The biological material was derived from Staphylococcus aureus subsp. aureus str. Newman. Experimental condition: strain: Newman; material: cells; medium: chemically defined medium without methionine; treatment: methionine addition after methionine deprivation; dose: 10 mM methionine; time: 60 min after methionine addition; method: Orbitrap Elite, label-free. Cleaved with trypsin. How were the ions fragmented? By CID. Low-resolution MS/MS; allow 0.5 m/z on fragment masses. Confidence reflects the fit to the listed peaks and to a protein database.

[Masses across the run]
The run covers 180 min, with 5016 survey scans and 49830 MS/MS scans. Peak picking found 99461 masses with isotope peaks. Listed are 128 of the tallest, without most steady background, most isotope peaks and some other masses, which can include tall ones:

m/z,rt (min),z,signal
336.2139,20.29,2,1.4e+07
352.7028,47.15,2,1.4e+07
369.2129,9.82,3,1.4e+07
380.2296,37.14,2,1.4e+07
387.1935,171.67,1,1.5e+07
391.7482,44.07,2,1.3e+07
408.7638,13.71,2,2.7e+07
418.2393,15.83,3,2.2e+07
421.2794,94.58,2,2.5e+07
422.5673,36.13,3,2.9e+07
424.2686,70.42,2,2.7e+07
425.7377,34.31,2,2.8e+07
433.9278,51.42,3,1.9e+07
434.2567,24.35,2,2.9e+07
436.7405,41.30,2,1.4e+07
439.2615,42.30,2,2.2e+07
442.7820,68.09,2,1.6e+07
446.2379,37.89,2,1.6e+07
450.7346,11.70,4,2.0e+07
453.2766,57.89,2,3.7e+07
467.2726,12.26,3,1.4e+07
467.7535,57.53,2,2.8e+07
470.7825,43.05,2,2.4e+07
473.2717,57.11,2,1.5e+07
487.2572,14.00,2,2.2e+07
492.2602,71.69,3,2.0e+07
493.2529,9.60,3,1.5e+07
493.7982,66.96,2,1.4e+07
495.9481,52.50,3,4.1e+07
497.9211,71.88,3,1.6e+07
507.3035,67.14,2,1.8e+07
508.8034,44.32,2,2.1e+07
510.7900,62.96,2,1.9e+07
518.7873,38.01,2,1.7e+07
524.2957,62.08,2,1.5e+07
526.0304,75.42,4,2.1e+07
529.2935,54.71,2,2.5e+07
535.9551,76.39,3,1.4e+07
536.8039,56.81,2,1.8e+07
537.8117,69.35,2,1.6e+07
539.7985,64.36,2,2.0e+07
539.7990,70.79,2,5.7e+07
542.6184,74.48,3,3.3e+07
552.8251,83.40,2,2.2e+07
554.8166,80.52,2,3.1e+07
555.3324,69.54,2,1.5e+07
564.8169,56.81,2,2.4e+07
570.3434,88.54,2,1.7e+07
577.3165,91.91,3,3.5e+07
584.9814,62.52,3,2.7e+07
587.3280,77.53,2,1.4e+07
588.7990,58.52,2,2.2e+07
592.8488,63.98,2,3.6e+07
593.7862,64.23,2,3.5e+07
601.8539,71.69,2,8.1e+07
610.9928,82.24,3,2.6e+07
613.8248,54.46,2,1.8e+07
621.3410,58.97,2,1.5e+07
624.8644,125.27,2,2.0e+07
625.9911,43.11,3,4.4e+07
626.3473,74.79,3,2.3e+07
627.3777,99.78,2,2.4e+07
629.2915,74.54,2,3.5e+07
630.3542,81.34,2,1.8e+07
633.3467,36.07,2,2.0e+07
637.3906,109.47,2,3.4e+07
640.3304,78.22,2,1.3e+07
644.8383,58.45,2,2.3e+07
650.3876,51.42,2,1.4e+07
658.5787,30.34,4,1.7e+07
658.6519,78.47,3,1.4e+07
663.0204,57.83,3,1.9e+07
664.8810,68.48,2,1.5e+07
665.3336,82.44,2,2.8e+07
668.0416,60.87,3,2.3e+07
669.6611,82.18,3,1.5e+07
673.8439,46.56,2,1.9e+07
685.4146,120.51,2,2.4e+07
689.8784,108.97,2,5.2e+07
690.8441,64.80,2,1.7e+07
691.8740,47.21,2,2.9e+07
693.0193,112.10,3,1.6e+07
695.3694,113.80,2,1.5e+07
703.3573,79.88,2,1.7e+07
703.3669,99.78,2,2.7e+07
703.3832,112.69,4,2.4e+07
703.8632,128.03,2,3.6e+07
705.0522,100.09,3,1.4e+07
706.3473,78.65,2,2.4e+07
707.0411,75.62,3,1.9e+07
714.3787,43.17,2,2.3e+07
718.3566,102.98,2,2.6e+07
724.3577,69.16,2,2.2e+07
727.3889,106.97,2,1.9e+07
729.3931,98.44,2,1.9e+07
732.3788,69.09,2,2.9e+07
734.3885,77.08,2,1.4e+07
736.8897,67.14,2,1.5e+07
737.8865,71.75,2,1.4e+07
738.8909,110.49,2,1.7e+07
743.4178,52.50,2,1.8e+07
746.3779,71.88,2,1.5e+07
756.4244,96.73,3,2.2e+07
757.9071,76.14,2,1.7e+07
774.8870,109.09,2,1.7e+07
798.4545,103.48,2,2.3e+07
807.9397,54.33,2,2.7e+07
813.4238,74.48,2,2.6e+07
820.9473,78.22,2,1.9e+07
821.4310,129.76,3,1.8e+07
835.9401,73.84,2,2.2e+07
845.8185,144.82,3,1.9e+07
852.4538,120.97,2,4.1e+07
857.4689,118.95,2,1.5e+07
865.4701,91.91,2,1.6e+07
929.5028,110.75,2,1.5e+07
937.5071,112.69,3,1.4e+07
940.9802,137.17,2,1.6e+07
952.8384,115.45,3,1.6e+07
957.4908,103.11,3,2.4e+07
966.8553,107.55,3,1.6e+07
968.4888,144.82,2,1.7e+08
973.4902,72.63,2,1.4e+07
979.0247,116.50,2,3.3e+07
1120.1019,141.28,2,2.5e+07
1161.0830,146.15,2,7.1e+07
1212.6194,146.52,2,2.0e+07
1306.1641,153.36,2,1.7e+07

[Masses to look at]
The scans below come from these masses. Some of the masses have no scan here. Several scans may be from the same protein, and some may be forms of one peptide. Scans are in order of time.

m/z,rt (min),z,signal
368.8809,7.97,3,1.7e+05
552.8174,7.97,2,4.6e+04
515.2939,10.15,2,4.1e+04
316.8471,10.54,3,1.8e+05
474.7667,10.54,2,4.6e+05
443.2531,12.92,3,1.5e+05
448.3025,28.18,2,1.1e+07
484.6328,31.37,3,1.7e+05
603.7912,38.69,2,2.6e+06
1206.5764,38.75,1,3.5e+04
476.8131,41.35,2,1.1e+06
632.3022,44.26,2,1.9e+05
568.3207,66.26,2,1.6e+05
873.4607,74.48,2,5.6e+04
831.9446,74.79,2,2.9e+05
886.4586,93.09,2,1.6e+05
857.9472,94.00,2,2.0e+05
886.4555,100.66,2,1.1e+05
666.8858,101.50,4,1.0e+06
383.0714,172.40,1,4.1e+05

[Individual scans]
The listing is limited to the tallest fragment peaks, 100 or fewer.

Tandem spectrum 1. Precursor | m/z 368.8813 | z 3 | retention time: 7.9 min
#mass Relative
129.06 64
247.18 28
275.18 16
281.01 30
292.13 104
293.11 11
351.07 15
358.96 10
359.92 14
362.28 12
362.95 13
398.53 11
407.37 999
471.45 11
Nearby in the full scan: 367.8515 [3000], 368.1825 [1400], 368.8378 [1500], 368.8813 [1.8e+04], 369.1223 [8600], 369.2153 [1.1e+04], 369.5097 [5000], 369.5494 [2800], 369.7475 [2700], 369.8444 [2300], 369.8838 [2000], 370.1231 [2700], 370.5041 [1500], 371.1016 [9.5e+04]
Fragment matches: 407.37 -> y7(2+) | 292.13 -> b2
Best match: YKPITNGRR
P(correct): 90%
Other contenders: none
Source protein: Large ribosomal subunit protein uL2 (rplB, A6QJ89)

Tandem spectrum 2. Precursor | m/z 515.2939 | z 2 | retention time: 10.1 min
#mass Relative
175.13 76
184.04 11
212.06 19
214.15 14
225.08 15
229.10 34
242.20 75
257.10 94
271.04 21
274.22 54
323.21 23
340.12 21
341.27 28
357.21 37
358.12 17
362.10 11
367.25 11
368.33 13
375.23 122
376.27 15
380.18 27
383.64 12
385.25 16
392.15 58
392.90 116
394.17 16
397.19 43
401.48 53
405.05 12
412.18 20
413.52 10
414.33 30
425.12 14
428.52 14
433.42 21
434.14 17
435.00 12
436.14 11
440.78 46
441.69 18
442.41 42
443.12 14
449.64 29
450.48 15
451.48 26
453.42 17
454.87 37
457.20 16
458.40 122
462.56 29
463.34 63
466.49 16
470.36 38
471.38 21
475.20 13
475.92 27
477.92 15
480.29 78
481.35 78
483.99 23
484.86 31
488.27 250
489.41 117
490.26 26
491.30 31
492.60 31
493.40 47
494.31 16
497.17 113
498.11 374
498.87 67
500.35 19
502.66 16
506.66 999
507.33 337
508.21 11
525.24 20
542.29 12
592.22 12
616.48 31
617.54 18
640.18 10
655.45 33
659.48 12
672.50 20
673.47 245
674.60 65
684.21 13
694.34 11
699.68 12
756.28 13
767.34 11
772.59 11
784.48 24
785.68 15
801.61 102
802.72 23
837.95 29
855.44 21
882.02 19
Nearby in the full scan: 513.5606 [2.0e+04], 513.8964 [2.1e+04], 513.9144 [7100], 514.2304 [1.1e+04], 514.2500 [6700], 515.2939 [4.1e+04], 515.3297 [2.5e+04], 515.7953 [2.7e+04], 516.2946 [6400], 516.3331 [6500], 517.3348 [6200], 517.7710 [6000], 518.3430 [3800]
Fragment matches: 175.13 -> y1 | 274.22 -> y2 | 375.23 -> y3 | 488.27 -> y4 | 616.48 -> y5 | 673.47 -> y6 | 801.61 -> y7 | 458.40 -> y8(2+) | 229.10 -> b2 | 414.33 -> b4 | 855.44 -> b8 | 257.10 -> y2-17 | 470.36 -> y4-18 | 784.48 -> y7-17 | 340.12 -> b3-17 | 397.19 -> b4-17 | 525.24 -> b5-17 | 506.66 -> prec-18(2+) | 376.27 -> y3 13C | 674.60 -> y6 13C | 802.72 -> y7 13C
Best match: NNQGKLTVR
P(correct): 99%
Other contenders: none
Source protein: Large ribosomal subunit protein uL2 (rplB, A6QJ89)

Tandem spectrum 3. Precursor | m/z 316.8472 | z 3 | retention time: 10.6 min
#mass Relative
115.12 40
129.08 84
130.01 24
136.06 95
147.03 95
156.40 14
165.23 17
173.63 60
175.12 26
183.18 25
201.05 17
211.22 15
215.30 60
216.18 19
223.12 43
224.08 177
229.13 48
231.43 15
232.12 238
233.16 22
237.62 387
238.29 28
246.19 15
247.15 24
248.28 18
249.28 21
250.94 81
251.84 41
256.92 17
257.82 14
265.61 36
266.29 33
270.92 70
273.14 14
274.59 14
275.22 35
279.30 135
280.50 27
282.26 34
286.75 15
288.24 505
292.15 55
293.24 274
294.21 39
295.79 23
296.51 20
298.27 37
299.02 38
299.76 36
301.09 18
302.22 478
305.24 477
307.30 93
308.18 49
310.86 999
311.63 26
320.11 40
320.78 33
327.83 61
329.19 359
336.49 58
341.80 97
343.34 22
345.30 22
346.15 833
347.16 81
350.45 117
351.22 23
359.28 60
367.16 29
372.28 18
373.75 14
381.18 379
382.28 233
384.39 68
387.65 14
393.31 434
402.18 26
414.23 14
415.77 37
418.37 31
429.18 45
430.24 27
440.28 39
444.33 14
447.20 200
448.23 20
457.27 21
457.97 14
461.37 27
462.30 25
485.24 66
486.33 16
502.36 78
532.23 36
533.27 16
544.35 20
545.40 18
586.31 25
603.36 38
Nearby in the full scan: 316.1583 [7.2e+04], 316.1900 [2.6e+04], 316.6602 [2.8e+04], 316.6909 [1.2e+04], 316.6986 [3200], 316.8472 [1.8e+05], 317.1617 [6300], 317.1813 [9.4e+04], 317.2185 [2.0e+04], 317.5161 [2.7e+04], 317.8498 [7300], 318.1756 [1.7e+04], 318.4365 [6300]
Fragment matches: 175.12 -> y1 | 232.12 -> y2 | 346.15 -> y3 | 447.20 -> y4 | 224.08 -> y4(2+) | 329.19 -> y6(2+) | 393.31 -> y7(2+) | 292.15 -> b2 | 147.03 -> b2(2+) | 502.36 -> b4 | 603.36 -> b5 | 302.22 -> b5(2+) | 293.24 -> b5-18(2+) | 350.45 -> b6-18(2+) | 310.86 -> prec-18(3+) | 136.06 -> imm(Y) | 448.23 -> y4 13C
Best match: YKPITNGR
P(correct): 99%
Other contenders: none
Source protein: Large ribosomal subunit protein uL2 (rplB, A6QJ89)

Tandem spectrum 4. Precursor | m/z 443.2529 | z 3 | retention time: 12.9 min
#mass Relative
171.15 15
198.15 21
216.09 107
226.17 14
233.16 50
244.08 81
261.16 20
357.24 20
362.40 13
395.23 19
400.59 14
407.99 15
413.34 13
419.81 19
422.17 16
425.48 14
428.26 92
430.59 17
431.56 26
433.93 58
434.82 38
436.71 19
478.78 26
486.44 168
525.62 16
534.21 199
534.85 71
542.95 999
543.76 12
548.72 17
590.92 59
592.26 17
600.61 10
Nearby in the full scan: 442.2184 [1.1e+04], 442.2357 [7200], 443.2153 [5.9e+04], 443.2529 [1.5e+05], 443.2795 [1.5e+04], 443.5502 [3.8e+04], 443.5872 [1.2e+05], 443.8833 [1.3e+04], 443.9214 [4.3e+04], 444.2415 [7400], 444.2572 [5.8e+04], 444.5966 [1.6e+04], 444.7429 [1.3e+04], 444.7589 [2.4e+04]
Fragment matches: 244.08 -> y2 | 542.95 -> b9(2+) | 486.44 -> b8(2+) or y4 | 534.21 -> b9-18(2+) or b9-17(2+)
Best match: [Acetyl]-TNIKELTEIPK
P(correct): 75%
Other contenders: none
Source protein: adenosine deaminase (ada, E2FZS8), if the peptide is right

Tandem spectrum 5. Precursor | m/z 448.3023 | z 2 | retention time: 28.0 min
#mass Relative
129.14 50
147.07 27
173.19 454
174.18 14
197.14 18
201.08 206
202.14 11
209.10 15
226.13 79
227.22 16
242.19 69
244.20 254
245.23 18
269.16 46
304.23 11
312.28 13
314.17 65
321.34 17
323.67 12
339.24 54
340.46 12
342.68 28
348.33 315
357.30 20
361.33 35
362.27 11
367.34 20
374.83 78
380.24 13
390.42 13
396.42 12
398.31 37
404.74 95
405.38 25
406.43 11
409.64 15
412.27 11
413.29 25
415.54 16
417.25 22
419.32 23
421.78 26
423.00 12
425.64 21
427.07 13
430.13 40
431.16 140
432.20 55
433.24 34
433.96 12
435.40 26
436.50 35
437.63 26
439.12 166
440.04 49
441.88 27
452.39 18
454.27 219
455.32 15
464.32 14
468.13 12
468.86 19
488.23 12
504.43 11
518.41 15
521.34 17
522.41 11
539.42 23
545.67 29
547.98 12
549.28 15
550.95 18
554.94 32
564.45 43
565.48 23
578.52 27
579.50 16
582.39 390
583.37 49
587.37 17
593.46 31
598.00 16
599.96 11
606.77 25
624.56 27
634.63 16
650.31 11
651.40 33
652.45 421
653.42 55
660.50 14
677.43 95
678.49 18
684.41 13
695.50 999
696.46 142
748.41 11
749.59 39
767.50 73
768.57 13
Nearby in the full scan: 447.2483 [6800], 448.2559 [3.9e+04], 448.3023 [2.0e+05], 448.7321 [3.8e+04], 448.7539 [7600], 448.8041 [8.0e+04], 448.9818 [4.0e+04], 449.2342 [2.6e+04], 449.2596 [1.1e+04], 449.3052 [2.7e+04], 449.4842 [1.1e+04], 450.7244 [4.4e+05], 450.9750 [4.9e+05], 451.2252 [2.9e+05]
Fragment matches: 147.07 -> y1 | 244.20 -> y2 | 357.30 -> y3 | 454.27 -> y4 | 582.39 -> y5 | 695.50 -> y6 | 348.33 -> y6(2+) | 404.74 -> y7(2+) | 201.08 -> b2 | 314.17 -> b3 | 539.42 -> b5 | 652.45 -> b6 | 749.59 -> b7 | 129.14 -> y1-18 | 226.13 -> y2-18 | 339.24 -> y3-18 | 677.43 -> y6-18 | 173.19 -> a2 | 439.12 -> prec-18(2+) | 455.32 -> y4 13C | 583.37 -> y5 13C | 653.42 -> b6 13C | 696.46 -> y6 13C
Best match: SLLKPLPK
P(correct): 99%
Other contenders: none
Source protein: Large ribosomal subunit protein uL2 (rplB, A6QJ89)

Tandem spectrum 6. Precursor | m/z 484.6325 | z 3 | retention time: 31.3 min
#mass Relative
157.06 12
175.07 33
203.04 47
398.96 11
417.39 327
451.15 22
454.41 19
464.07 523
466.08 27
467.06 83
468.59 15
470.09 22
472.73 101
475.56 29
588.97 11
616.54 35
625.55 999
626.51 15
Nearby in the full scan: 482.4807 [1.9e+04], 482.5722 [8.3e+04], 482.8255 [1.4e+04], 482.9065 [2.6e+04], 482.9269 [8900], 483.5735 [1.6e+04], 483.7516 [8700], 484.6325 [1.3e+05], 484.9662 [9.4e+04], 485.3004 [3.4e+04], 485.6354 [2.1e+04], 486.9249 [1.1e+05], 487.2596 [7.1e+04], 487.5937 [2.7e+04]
Fragment matches: 625.55 -> y11(2+) | 417.39 -> y11(3+) | 451.15 -> y12(3+) | 203.04 -> b2 | 616.54 -> y11-18(2+) | 175.07 -> a2
Best match: TTPEKSLLKPLPK
P(correct): 60%
Other contenders: none
Source protein: Large ribosomal subunit protein uL2 (rplB, A6QJ89), if the peptide is right

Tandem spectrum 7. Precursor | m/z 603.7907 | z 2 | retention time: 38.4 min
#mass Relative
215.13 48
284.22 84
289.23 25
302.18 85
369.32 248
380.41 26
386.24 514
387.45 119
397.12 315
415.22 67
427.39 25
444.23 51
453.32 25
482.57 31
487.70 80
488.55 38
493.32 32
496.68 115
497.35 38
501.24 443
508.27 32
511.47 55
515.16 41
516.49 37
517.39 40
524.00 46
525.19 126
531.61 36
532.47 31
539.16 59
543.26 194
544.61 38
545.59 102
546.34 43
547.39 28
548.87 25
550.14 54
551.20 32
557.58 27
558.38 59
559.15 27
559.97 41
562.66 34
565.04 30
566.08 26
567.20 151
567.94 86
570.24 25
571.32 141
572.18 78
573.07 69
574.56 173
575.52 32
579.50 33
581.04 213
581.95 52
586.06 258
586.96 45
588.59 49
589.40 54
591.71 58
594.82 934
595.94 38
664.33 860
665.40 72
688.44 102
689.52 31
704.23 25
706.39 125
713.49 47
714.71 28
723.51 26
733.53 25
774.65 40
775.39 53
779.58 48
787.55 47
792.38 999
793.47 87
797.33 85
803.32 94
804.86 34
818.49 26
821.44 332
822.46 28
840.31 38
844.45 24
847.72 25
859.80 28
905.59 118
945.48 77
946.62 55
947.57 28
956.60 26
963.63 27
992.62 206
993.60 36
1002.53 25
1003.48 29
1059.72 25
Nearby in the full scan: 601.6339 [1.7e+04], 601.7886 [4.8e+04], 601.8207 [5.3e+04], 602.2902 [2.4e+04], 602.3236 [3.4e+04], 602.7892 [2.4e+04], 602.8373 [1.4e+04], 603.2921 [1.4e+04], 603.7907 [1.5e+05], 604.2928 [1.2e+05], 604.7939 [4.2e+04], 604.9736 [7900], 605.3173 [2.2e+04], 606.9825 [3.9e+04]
Fragment matches: 289.23 -> y2 | 386.24 -> y3 | 501.24 -> y4 | 664.33 -> y5 | 792.38 -> y6 | 905.59 -> y7 | 992.62 -> y8 | 496.68 -> y8(2+) | 215.13 -> b2 | 302.18 -> b3 | 415.22 -> b4 | 543.26 -> b5 | 706.39 -> b6 | 821.44 -> b7 | 775.39 -> y6-17 | 284.22 -> b3-18 | 688.44 -> b6-18 | 803.32 -> b7-18 | 397.12 -> y6(2+) or b4-18 | 594.82 -> prec-18(2+) | 665.40 -> y5 13C | 689.52 -> b6-18 13C | 793.47 -> y6 13C | 822.46 -> b7 13C | 993.60 -> y8 13C
Best match: VDSIQYDPNR
P(correct): 99%
Other contenders: none
Source protein: Large ribosomal subunit protein uL2 (rplB, A6QJ89)

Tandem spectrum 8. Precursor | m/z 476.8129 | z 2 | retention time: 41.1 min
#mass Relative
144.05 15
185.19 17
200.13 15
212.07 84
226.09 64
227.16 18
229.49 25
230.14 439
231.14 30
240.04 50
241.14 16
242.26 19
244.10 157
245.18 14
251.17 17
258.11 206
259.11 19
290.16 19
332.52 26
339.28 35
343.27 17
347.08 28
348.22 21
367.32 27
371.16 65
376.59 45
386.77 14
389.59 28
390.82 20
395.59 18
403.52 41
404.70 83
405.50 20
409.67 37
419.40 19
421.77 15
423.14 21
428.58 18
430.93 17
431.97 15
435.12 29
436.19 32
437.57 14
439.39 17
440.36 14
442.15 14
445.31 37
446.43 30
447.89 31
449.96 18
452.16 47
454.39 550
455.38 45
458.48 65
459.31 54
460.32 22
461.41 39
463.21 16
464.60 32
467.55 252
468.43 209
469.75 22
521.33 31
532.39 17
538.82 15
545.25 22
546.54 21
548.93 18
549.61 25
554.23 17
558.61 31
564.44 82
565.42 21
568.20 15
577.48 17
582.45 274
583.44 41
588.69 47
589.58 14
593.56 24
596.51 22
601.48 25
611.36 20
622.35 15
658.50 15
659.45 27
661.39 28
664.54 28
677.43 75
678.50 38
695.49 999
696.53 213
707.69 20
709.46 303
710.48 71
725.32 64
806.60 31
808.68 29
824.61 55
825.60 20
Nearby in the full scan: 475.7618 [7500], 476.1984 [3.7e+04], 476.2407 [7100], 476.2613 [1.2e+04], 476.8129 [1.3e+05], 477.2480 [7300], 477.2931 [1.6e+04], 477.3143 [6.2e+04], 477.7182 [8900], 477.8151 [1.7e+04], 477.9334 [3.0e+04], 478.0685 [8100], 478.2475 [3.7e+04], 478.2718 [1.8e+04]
Relative to scan 5, the neutral mass is about 57.02 Da heavier. Recurring here: scan 5's y2, y4, y5, y6 and y7(2+). Shifted by that mass: that scan's b2 to 258.11, b3 to 371.16, b5 to 596.51, b6 to 709.46, b7 to 806.60.
Fragment matches: 244.10 -> y2 | 454.39 -> y4 | 582.45 -> y5 | 695.49 -> y6 | 808.68 -> y7 | 404.70 -> y7(2+) | 258.11 -> b2 | 371.16 -> b3 | 596.51 -> b5 | 709.46 -> b6 | 806.60 -> b7 | 564.44 -> y5-18 | 240.04 -> b2-18 | 230.14 -> a2 | 467.55 -> prec-18(2+) | 455.38 -> y4 13C | 583.44 -> y5 13C | 696.53 -> y6 13C | 710.48 -> b6 13C
Best match: [Carbamidomethyl]-SLLKPLPK
P(correct): 80%
Other contenders: none
Source protein: Large ribosomal subunit protein uL2 (rplB, A6QJ89), if the peptide is right

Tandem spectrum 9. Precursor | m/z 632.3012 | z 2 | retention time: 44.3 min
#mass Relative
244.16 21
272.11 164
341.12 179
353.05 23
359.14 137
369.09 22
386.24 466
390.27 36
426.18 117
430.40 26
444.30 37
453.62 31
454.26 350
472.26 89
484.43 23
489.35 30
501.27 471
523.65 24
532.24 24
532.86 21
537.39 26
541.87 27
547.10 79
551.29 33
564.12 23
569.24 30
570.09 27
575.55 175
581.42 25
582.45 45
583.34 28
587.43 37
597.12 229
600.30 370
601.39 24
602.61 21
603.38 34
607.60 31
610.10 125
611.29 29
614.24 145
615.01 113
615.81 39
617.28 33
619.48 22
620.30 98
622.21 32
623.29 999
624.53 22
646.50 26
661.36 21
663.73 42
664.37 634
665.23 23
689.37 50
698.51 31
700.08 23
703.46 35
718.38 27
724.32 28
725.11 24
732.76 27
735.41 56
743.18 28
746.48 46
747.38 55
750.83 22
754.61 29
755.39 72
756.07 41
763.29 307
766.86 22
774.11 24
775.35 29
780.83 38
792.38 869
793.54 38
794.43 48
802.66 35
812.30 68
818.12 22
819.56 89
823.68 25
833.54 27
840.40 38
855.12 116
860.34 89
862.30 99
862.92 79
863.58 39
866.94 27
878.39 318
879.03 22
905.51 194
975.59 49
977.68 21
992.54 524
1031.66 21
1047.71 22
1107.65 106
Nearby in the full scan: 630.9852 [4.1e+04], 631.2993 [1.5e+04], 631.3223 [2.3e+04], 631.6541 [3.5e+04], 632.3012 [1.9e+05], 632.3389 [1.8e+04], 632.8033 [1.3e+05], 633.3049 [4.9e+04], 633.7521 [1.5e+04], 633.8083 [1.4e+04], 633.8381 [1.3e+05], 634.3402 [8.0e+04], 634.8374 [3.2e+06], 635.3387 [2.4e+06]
Relative to scan 7, this peptide measures about 57.02 Da heavier. Recurring here: that scan's y3, y4, y5, y6, y7 and y8. Shifted by that mass: that scan's b2 to 272.11, b3 to 359.14, b4 to 472.26, b5 to 600.30, b6 to 763.29.
Fragment matches: 386.24 -> y3 | 501.27 -> y4 | 664.37 -> y5 | 792.38 -> y6 | 905.51 -> y7 | 992.54 -> y8 | 1107.65 -> y9 | 272.11 -> b2 | 359.14 -> b3 | 472.26 -> b4 | 600.30 -> b5 | 763.29 -> b6 | 878.39 -> b7 | 775.35 -> y6-17 | 341.12 -> b3-18 | 454.26 -> b4-18 | 860.34 -> b7-18 | 244.16 -> a2 | 623.29 -> prec-18(2+) | 601.39 -> b5 13C | 665.23 -> y5 13C | 793.54 -> y6 13C
Best match: [Carbamidomethyl]-VDSIQYDPNR
P(correct): 85%
Other contenders: none
Source protein: Large ribosomal subunit protein uL2 (rplB, A6QJ89)

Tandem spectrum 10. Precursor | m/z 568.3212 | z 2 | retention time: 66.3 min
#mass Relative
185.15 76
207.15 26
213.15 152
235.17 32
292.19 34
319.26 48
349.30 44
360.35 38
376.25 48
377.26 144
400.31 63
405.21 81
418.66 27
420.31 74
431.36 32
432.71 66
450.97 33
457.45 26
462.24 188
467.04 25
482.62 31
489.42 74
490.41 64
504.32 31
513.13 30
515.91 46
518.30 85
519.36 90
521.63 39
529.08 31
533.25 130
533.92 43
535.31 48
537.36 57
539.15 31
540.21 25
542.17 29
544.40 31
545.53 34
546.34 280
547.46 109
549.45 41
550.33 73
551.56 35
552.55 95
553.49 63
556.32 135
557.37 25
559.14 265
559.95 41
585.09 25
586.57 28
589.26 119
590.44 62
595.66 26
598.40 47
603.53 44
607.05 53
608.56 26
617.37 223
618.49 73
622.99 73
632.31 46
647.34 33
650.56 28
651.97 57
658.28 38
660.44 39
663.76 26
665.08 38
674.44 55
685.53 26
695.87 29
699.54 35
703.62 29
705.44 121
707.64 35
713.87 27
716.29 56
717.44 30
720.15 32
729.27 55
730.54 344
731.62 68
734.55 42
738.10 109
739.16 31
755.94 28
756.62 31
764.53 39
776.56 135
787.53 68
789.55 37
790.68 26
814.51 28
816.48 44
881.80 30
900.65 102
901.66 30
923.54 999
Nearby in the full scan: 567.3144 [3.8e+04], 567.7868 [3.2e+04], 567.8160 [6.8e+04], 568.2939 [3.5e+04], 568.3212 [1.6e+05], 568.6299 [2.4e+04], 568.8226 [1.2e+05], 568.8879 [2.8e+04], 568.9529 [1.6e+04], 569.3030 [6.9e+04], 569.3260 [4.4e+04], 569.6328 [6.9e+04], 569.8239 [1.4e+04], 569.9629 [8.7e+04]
Fragment matches: 349.30 -> y3 | 420.31 -> y4 | 519.36 -> y5 | 705.44 -> y7 | 776.56 -> y8 | 923.54 -> y9 | 462.24 -> y9(2+) | 213.15 -> b2 | 360.35 -> b3 | 431.36 -> b4 | 546.34 -> b5 | 617.37 -> b6 | 787.53 -> b8 | 518.30 -> a5 | 559.14 -> prec-18(2+) | 547.46 -> b5 13C | 618.49 -> b6 13C
Best match: IVFADAVATTK
P(correct): 99%
Other contenders: none
Source protein: Phage anti-repressor (NWMN_1811, A0A0H3K970)

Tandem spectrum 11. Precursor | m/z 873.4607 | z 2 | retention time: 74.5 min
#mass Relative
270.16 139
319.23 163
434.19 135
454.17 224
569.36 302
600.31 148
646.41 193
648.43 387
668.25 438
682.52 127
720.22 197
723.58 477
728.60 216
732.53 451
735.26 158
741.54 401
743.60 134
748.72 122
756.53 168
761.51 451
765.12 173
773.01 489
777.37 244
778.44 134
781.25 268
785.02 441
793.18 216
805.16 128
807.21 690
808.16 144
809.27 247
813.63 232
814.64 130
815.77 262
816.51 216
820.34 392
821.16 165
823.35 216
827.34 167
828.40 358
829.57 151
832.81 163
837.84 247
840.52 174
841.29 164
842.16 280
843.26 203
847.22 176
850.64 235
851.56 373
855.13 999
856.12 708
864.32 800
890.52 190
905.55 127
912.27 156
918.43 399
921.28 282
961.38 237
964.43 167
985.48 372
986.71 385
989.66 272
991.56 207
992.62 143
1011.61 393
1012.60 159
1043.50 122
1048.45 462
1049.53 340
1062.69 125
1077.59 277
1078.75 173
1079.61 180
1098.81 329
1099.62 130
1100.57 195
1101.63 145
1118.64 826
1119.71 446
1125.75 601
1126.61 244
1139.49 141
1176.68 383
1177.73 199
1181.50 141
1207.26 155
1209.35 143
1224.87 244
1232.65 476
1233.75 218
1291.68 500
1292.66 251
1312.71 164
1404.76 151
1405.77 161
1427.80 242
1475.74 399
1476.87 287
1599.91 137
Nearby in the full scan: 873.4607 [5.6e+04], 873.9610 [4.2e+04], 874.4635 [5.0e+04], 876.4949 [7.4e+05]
Fragment matches: 319.23 -> y3 | 434.19 -> y4 | 648.43 -> y6 | 761.51 -> y7 | 1011.61 -> y9 | 1125.75 -> y10 | 1224.87 -> y11 | 741.54 -> y13(2+) | 735.26 -> b6 | 985.48 -> b8 | 1098.81 -> b9 | 1312.71 -> b11 | 1427.80 -> b12 | 1599.91 -> b14 | 864.32 -> prec-18(2+) | 1012.60 -> y9 13C | 1099.62 -> b9 13C | 1126.61 -> y10 13C
Best match: TYEQVNHILTLDTAK
P(correct): 99%
Other contenders: none
Source protein: Phage anti-repressor (NWMN_1811, A0A0H3K970)

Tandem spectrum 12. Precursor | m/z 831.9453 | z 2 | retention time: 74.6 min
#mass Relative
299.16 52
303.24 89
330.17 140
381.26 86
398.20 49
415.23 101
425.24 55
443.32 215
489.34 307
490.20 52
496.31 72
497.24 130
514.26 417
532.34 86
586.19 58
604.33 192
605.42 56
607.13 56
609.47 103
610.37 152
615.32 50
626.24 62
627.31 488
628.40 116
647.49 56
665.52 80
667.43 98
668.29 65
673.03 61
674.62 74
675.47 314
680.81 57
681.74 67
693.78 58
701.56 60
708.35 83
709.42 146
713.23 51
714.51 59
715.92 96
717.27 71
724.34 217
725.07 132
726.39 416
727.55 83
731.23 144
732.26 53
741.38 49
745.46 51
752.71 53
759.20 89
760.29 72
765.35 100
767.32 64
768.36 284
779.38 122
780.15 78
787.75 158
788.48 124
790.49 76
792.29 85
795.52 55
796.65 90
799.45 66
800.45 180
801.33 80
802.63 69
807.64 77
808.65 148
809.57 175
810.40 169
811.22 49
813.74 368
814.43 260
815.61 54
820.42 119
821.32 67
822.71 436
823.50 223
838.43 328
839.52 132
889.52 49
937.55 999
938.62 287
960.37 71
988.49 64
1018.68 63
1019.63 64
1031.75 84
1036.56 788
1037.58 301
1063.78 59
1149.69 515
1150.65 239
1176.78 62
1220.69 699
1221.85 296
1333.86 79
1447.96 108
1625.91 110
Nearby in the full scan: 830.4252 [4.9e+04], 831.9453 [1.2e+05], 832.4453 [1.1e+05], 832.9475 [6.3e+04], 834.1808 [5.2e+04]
Fragment matches: 303.24 -> y2 | 489.34 -> y4 | 604.33 -> y5 | 675.47 -> y6 | 838.43 -> y7 | 937.55 -> y8 | 1036.56 -> y9 | 1149.69 -> y10 | 1220.69 -> y11 | 1333.86 -> y12 | 667.43 -> y12(2+) | 1447.96 -> y13 | 724.34 -> y13(2+) | 330.17 -> b3 | 443.32 -> b4 | 514.26 -> b5 | 627.31 -> b6 | 726.39 -> b7 | 988.49 -> b9 | 820.42 -> y7-18 | 1018.68 -> y9-18 | 1019.63 -> y9-17 | 425.24 -> b4-18 | 496.31 -> b5-18 | 497.24 -> b5-17 | 609.47 -> b6-18 | 610.37 -> b6-17 | 708.35 -> b7-18 | 709.42 -> b7-17 | 807.64 -> b8-18 | 415.23 -> a4 or y3-17 | 822.71 -> prec-18(2+) | 490.20 -> y4 13C | 605.42 -> y5 13C | 628.40 -> b6 13C | 727.55 -> b7 13C | 839.52 -> y7 13C | 938.62 -> y8 13C | 1037.58 -> y9 13C | 1150.65 -> y10 13C | 1221.85 -> y11 13C
Best match: [Carbamidomethyl]-SANIALVVYADGEKR
P(correct): 45%
Other contenders: none
Source protein: Large ribosomal subunit protein uL2 (rplB, A6QJ89), if the peptide is right

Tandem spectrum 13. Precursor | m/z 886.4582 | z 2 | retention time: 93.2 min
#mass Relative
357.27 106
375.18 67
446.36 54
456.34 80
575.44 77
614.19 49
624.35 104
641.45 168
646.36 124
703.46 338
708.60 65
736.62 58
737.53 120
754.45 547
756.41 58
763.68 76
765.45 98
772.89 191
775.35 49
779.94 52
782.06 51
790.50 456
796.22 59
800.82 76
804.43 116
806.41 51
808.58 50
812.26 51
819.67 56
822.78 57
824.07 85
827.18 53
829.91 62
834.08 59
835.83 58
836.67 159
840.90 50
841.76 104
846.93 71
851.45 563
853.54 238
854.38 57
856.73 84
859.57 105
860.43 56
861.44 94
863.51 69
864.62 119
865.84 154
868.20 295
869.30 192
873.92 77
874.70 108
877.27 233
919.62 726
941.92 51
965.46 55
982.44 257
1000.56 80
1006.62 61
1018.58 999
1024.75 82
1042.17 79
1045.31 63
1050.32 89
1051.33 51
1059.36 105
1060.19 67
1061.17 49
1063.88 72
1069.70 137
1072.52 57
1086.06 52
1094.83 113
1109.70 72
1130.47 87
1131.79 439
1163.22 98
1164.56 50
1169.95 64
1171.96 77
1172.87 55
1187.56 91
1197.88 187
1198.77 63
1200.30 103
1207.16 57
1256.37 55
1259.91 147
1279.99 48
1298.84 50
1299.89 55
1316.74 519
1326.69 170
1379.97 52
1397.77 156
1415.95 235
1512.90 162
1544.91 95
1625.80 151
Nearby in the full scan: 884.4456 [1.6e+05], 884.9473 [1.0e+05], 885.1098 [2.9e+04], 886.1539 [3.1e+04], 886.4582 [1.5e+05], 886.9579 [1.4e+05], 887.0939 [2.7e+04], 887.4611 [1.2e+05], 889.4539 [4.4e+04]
Fragment matches: 375.18 -> y3 | 446.36 -> y4 | 575.44 -> y5 | 646.36 -> y6 | 703.46 -> y7 | 790.50 -> y8 | 919.62 -> y9 | 1018.58 -> y10 | 1131.79 -> y11 | 1259.91 -> y12 | 1316.74 -> y13 | 1415.95 -> y14 | 708.60 -> y14(2+) | 1544.91 -> y15 | 772.89 -> y15(2+) | 357.27 -> b3 | 456.34 -> b4 | 641.45 -> b6 | 754.45 -> b7 | 853.54 -> b8 | 982.44 -> b9 | 1069.70 -> b10 | 1197.88 -> b12 | 1326.69 -> b13 | 1397.77 -> b14 | 1512.90 -> b15 | 1625.80 -> b16 | 1000.56 -> y10-18 | 624.35 -> b6-17 | 736.62 -> b7-18 | 737.53 -> b7-17 | 836.67 -> b8-17 | 965.46 -> b9-17 | 1109.70 -> b11-17 | 854.38 -> b8 13C | 1198.77 -> b12 13C
Best match: [Carbamidomethyl]-GLEVGQIVESGAEADIK
P(correct): 80%
Other contenders: none
Source protein: Large ribosomal subunit protein uL2 (rplB, A6QJ89), if the peptide is right

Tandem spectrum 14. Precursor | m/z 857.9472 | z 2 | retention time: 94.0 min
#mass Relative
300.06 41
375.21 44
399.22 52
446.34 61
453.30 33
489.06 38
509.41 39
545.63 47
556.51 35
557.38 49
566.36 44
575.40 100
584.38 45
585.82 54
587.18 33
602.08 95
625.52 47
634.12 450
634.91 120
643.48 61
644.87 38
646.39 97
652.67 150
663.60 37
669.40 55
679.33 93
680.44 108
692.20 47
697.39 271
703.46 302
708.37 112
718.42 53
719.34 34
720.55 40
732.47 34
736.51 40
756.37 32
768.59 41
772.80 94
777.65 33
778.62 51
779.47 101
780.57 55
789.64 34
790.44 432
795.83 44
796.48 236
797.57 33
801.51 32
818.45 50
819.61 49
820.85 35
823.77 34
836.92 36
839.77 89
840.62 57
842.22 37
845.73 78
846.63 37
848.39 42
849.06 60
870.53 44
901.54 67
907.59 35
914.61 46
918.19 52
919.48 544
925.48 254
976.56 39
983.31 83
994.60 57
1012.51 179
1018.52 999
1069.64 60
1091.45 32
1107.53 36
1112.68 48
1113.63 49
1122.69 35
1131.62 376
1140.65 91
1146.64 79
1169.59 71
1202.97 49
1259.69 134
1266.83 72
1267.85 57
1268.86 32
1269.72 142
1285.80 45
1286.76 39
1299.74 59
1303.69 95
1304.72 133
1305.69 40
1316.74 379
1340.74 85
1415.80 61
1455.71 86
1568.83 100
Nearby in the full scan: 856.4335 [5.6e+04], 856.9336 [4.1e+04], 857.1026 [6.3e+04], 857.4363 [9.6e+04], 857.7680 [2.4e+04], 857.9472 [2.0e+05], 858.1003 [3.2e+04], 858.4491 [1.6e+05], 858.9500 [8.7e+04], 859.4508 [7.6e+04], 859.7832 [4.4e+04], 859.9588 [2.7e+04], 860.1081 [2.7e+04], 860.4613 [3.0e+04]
Fragment matches: 375.21 -> y3 | 446.34 -> y4 | 575.40 -> y5 | 646.39 -> y6 | 703.46 -> y7 | 790.44 -> y8 | 919.48 -> y9 | 1018.52 -> y10 | 1131.62 -> y11 | 1259.69 -> y12 | 1316.74 -> y13 | 1415.80 -> y14 | 708.37 -> y14(2+) | 772.80 -> y15(2+) | 399.22 -> b4 | 584.38 -> b6 | 697.39 -> b7 | 796.48 -> b8 | 925.48 -> b9 | 1012.51 -> b10 | 1069.64 -> b11 | 1140.65 -> b12 | 1269.72 -> b13 | 1340.74 -> b14 | 1455.71 -> b15 | 1568.83 -> b16 | 901.54 -> y9-18 | 1113.63 -> y11-18 | 1299.74 -> y13-17 | 679.33 -> b7-18 | 680.44 -> b7-17 | 779.47 -> b8-17 | 907.59 -> b9-18 | 994.60 -> b10-18 | 1122.69 -> b12-18 | 669.40 -> a7 | 1112.68 -> a12 | 780.57 -> b8-17 13C | 797.57 -> b8 13C
Best match: GLEVGQIVESGAEADIK
P(correct): 99%
Other contenders: none
Source protein: Large ribosomal subunit protein uL2 (rplB, A6QJ89)

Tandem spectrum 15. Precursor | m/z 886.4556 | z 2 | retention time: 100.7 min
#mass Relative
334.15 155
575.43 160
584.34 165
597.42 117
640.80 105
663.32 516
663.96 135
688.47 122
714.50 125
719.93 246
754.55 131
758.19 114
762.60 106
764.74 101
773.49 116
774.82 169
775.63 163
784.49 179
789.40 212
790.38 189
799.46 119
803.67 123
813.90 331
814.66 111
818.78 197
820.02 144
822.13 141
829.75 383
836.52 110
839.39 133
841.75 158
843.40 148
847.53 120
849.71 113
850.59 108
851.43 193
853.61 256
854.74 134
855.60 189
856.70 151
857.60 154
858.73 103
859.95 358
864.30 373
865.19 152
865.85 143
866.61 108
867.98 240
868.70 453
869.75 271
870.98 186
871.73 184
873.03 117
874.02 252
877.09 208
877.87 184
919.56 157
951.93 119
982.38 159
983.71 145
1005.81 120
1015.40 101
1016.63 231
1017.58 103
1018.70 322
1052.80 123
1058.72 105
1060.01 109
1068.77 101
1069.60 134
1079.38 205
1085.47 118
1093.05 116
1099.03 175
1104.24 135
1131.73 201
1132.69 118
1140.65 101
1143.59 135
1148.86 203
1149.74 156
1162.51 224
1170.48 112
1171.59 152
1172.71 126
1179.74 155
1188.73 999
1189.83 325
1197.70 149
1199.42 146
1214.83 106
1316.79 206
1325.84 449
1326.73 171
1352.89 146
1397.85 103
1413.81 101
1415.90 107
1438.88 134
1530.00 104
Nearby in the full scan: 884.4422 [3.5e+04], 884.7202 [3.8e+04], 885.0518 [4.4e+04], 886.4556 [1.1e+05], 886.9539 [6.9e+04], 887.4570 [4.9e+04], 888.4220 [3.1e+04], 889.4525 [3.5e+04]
Relative to scan 14, the neutral mass is about 57.02 Da heavier. Recurring here: scan 14's y5, y9, y10, y11, y13 and y14. Moved by the same mass: that scan's b7 to 754.55, b8 to 853.61, b10 to 1069.60, b12 to 1197.70.
Fragment matches: 575.43 -> y5 | 919.56 -> y9 | 1018.70 -> y10 | 1131.73 -> y11 | 1316.79 -> y13 | 1415.90 -> y14 | 829.75 -> y16(2+) | 754.55 -> b7 | 853.61 -> b8 | 1069.60 -> b10 | 1197.70 -> b12 | 836.52 -> b8-17 | 1179.74 -> b12-18 | 1397.85 -> b14 or y14-18 | 854.74 -> b8 13C | 1132.69 -> y11 13C
Best match: [Carbamidomethyl]-GLEVGQIVESGAEADIK
P(correct): 65%
Other contenders: [Carbamidomethyl]-GLEVQGIVESGAEADIK (confidence 5%)
Source protein: Large ribosomal subunit protein uL2 (rplB, A6QJ89), if the peptide is right

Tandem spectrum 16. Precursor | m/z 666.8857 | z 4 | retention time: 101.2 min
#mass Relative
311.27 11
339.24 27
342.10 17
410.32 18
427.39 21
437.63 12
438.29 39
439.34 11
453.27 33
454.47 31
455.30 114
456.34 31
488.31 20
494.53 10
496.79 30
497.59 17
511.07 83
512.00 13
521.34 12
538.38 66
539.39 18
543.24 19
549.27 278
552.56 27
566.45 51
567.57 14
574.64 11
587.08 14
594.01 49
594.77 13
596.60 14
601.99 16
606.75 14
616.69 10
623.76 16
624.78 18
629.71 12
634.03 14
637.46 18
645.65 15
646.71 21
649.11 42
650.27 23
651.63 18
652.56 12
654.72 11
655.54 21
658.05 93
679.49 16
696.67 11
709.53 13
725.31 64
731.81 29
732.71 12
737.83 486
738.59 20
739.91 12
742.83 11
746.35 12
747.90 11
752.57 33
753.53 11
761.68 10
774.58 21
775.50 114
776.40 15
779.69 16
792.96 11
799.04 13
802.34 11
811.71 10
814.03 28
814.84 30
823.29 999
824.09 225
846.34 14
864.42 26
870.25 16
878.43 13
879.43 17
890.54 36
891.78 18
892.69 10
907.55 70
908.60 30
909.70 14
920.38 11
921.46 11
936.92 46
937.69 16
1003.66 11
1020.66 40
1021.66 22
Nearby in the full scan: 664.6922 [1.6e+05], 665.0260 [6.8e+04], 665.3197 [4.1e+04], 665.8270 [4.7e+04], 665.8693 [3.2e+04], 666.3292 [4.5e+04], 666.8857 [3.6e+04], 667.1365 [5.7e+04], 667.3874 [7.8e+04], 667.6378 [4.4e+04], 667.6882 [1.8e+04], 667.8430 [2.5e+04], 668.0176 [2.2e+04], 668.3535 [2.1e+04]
Fragment matches: 774.58 -> y14(2+) | 823.29 -> y15(2+) | 549.27 -> y15(3+) | 455.30 -> b5 | 907.55 -> b9 | 1020.66 -> b10 | 438.29 -> b5-17 | 890.54 -> b9-17 | 737.83 -> b15(2+) or y20(3+) | 775.50 -> b8-18 or y21(3+) | 439.34 -> b5-17 13C | 456.34 -> b5 13C | 908.60 -> b9 13C | 1021.66 -> b10 13C
Best match: VGNALPLQNIPVGTVVH[Carbamidomethyl]NIELKPGK
P(correct): 35%
Other contenders: VGNALPLQNIPVGTVVHNIELK[Carbamidomethyl]PGK (confidence 25%); VGNALPLQNIPVGTVVHNIE[Carbamidomethyl]LKPGK (confidence 10%)
Source protein: Large ribosomal subunit protein uL2 (rplB, A6QJ89), if the peptide is right

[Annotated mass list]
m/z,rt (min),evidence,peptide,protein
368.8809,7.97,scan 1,YKPITNGRR,rplB
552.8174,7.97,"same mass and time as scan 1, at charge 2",YKPITNGRR,rplB
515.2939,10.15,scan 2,NNQGKLTVR,rplB
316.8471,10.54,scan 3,YKPITNGR,rplB
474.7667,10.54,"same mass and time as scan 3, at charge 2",YKPITNGR,rplB
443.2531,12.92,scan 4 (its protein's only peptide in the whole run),[Acetyl]-TNIKELTEIPK (uncertain),"ada, if the peptide is right (rests on one peptide)"
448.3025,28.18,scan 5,SLLKPLPK,rplB
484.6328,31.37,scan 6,TTPEKSLLKPLPK (uncertain),"rplB, if the peptide is right"
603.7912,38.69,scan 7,VDSIQYDPNR,rplB
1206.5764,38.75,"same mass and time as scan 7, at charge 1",VDSIQYDPNR,rplB
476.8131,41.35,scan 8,[Carbamidomethyl]-SLLKPLPK (uncertain),"rplB, if the peptide is right"
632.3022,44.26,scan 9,[Carbamidomethyl]-VDSIQYDPNR,rplB
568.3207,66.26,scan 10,IVFADAVATTK,Phage anti-repressor (A0A0H3K970)
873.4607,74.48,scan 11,TYEQVNHILTLDTAK,Phage anti-repressor (A0A0H3K970)
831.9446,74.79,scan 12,[Carbamidomethyl]-SANIALVVYADGEKR (only a guess),"rplB, if the peptide is right"
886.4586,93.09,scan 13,[Carbamidomethyl]-GLEVGQIVESGAEADIK (uncertain),"rplB, if the peptide is right"
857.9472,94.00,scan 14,GLEVGQIVESGAEADIK,rplB
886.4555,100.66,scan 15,[Carbamidomethyl]-GLEVGQIVESGAEADIK (uncertain),"rplB, if the peptide is right"
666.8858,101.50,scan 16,VGNALPLQNIPVGTVVH[Carbamidomethyl]NIELKPGK (only a guess),"rplB, if the peptide is right"
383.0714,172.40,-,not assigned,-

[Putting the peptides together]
- Scans 1, 2, 3, 5, 7, 9 and 14: 6 peptides of Large ribosomal subunit protein uL2 (rplB, A6QJ89). These scans cover residues 6-14, 32-39, 44-52, 78-87 and 109-125 of its 277 residues. Scans 6, 8, 12, 13, 15 and 16 may belong here too.
- Scans 10 and 11: 2 peptides of Phage anti-repressor (NWMN_1811, A0A0H3K970). These scans cover residues 74-88 and 145-155 of its 248 residues.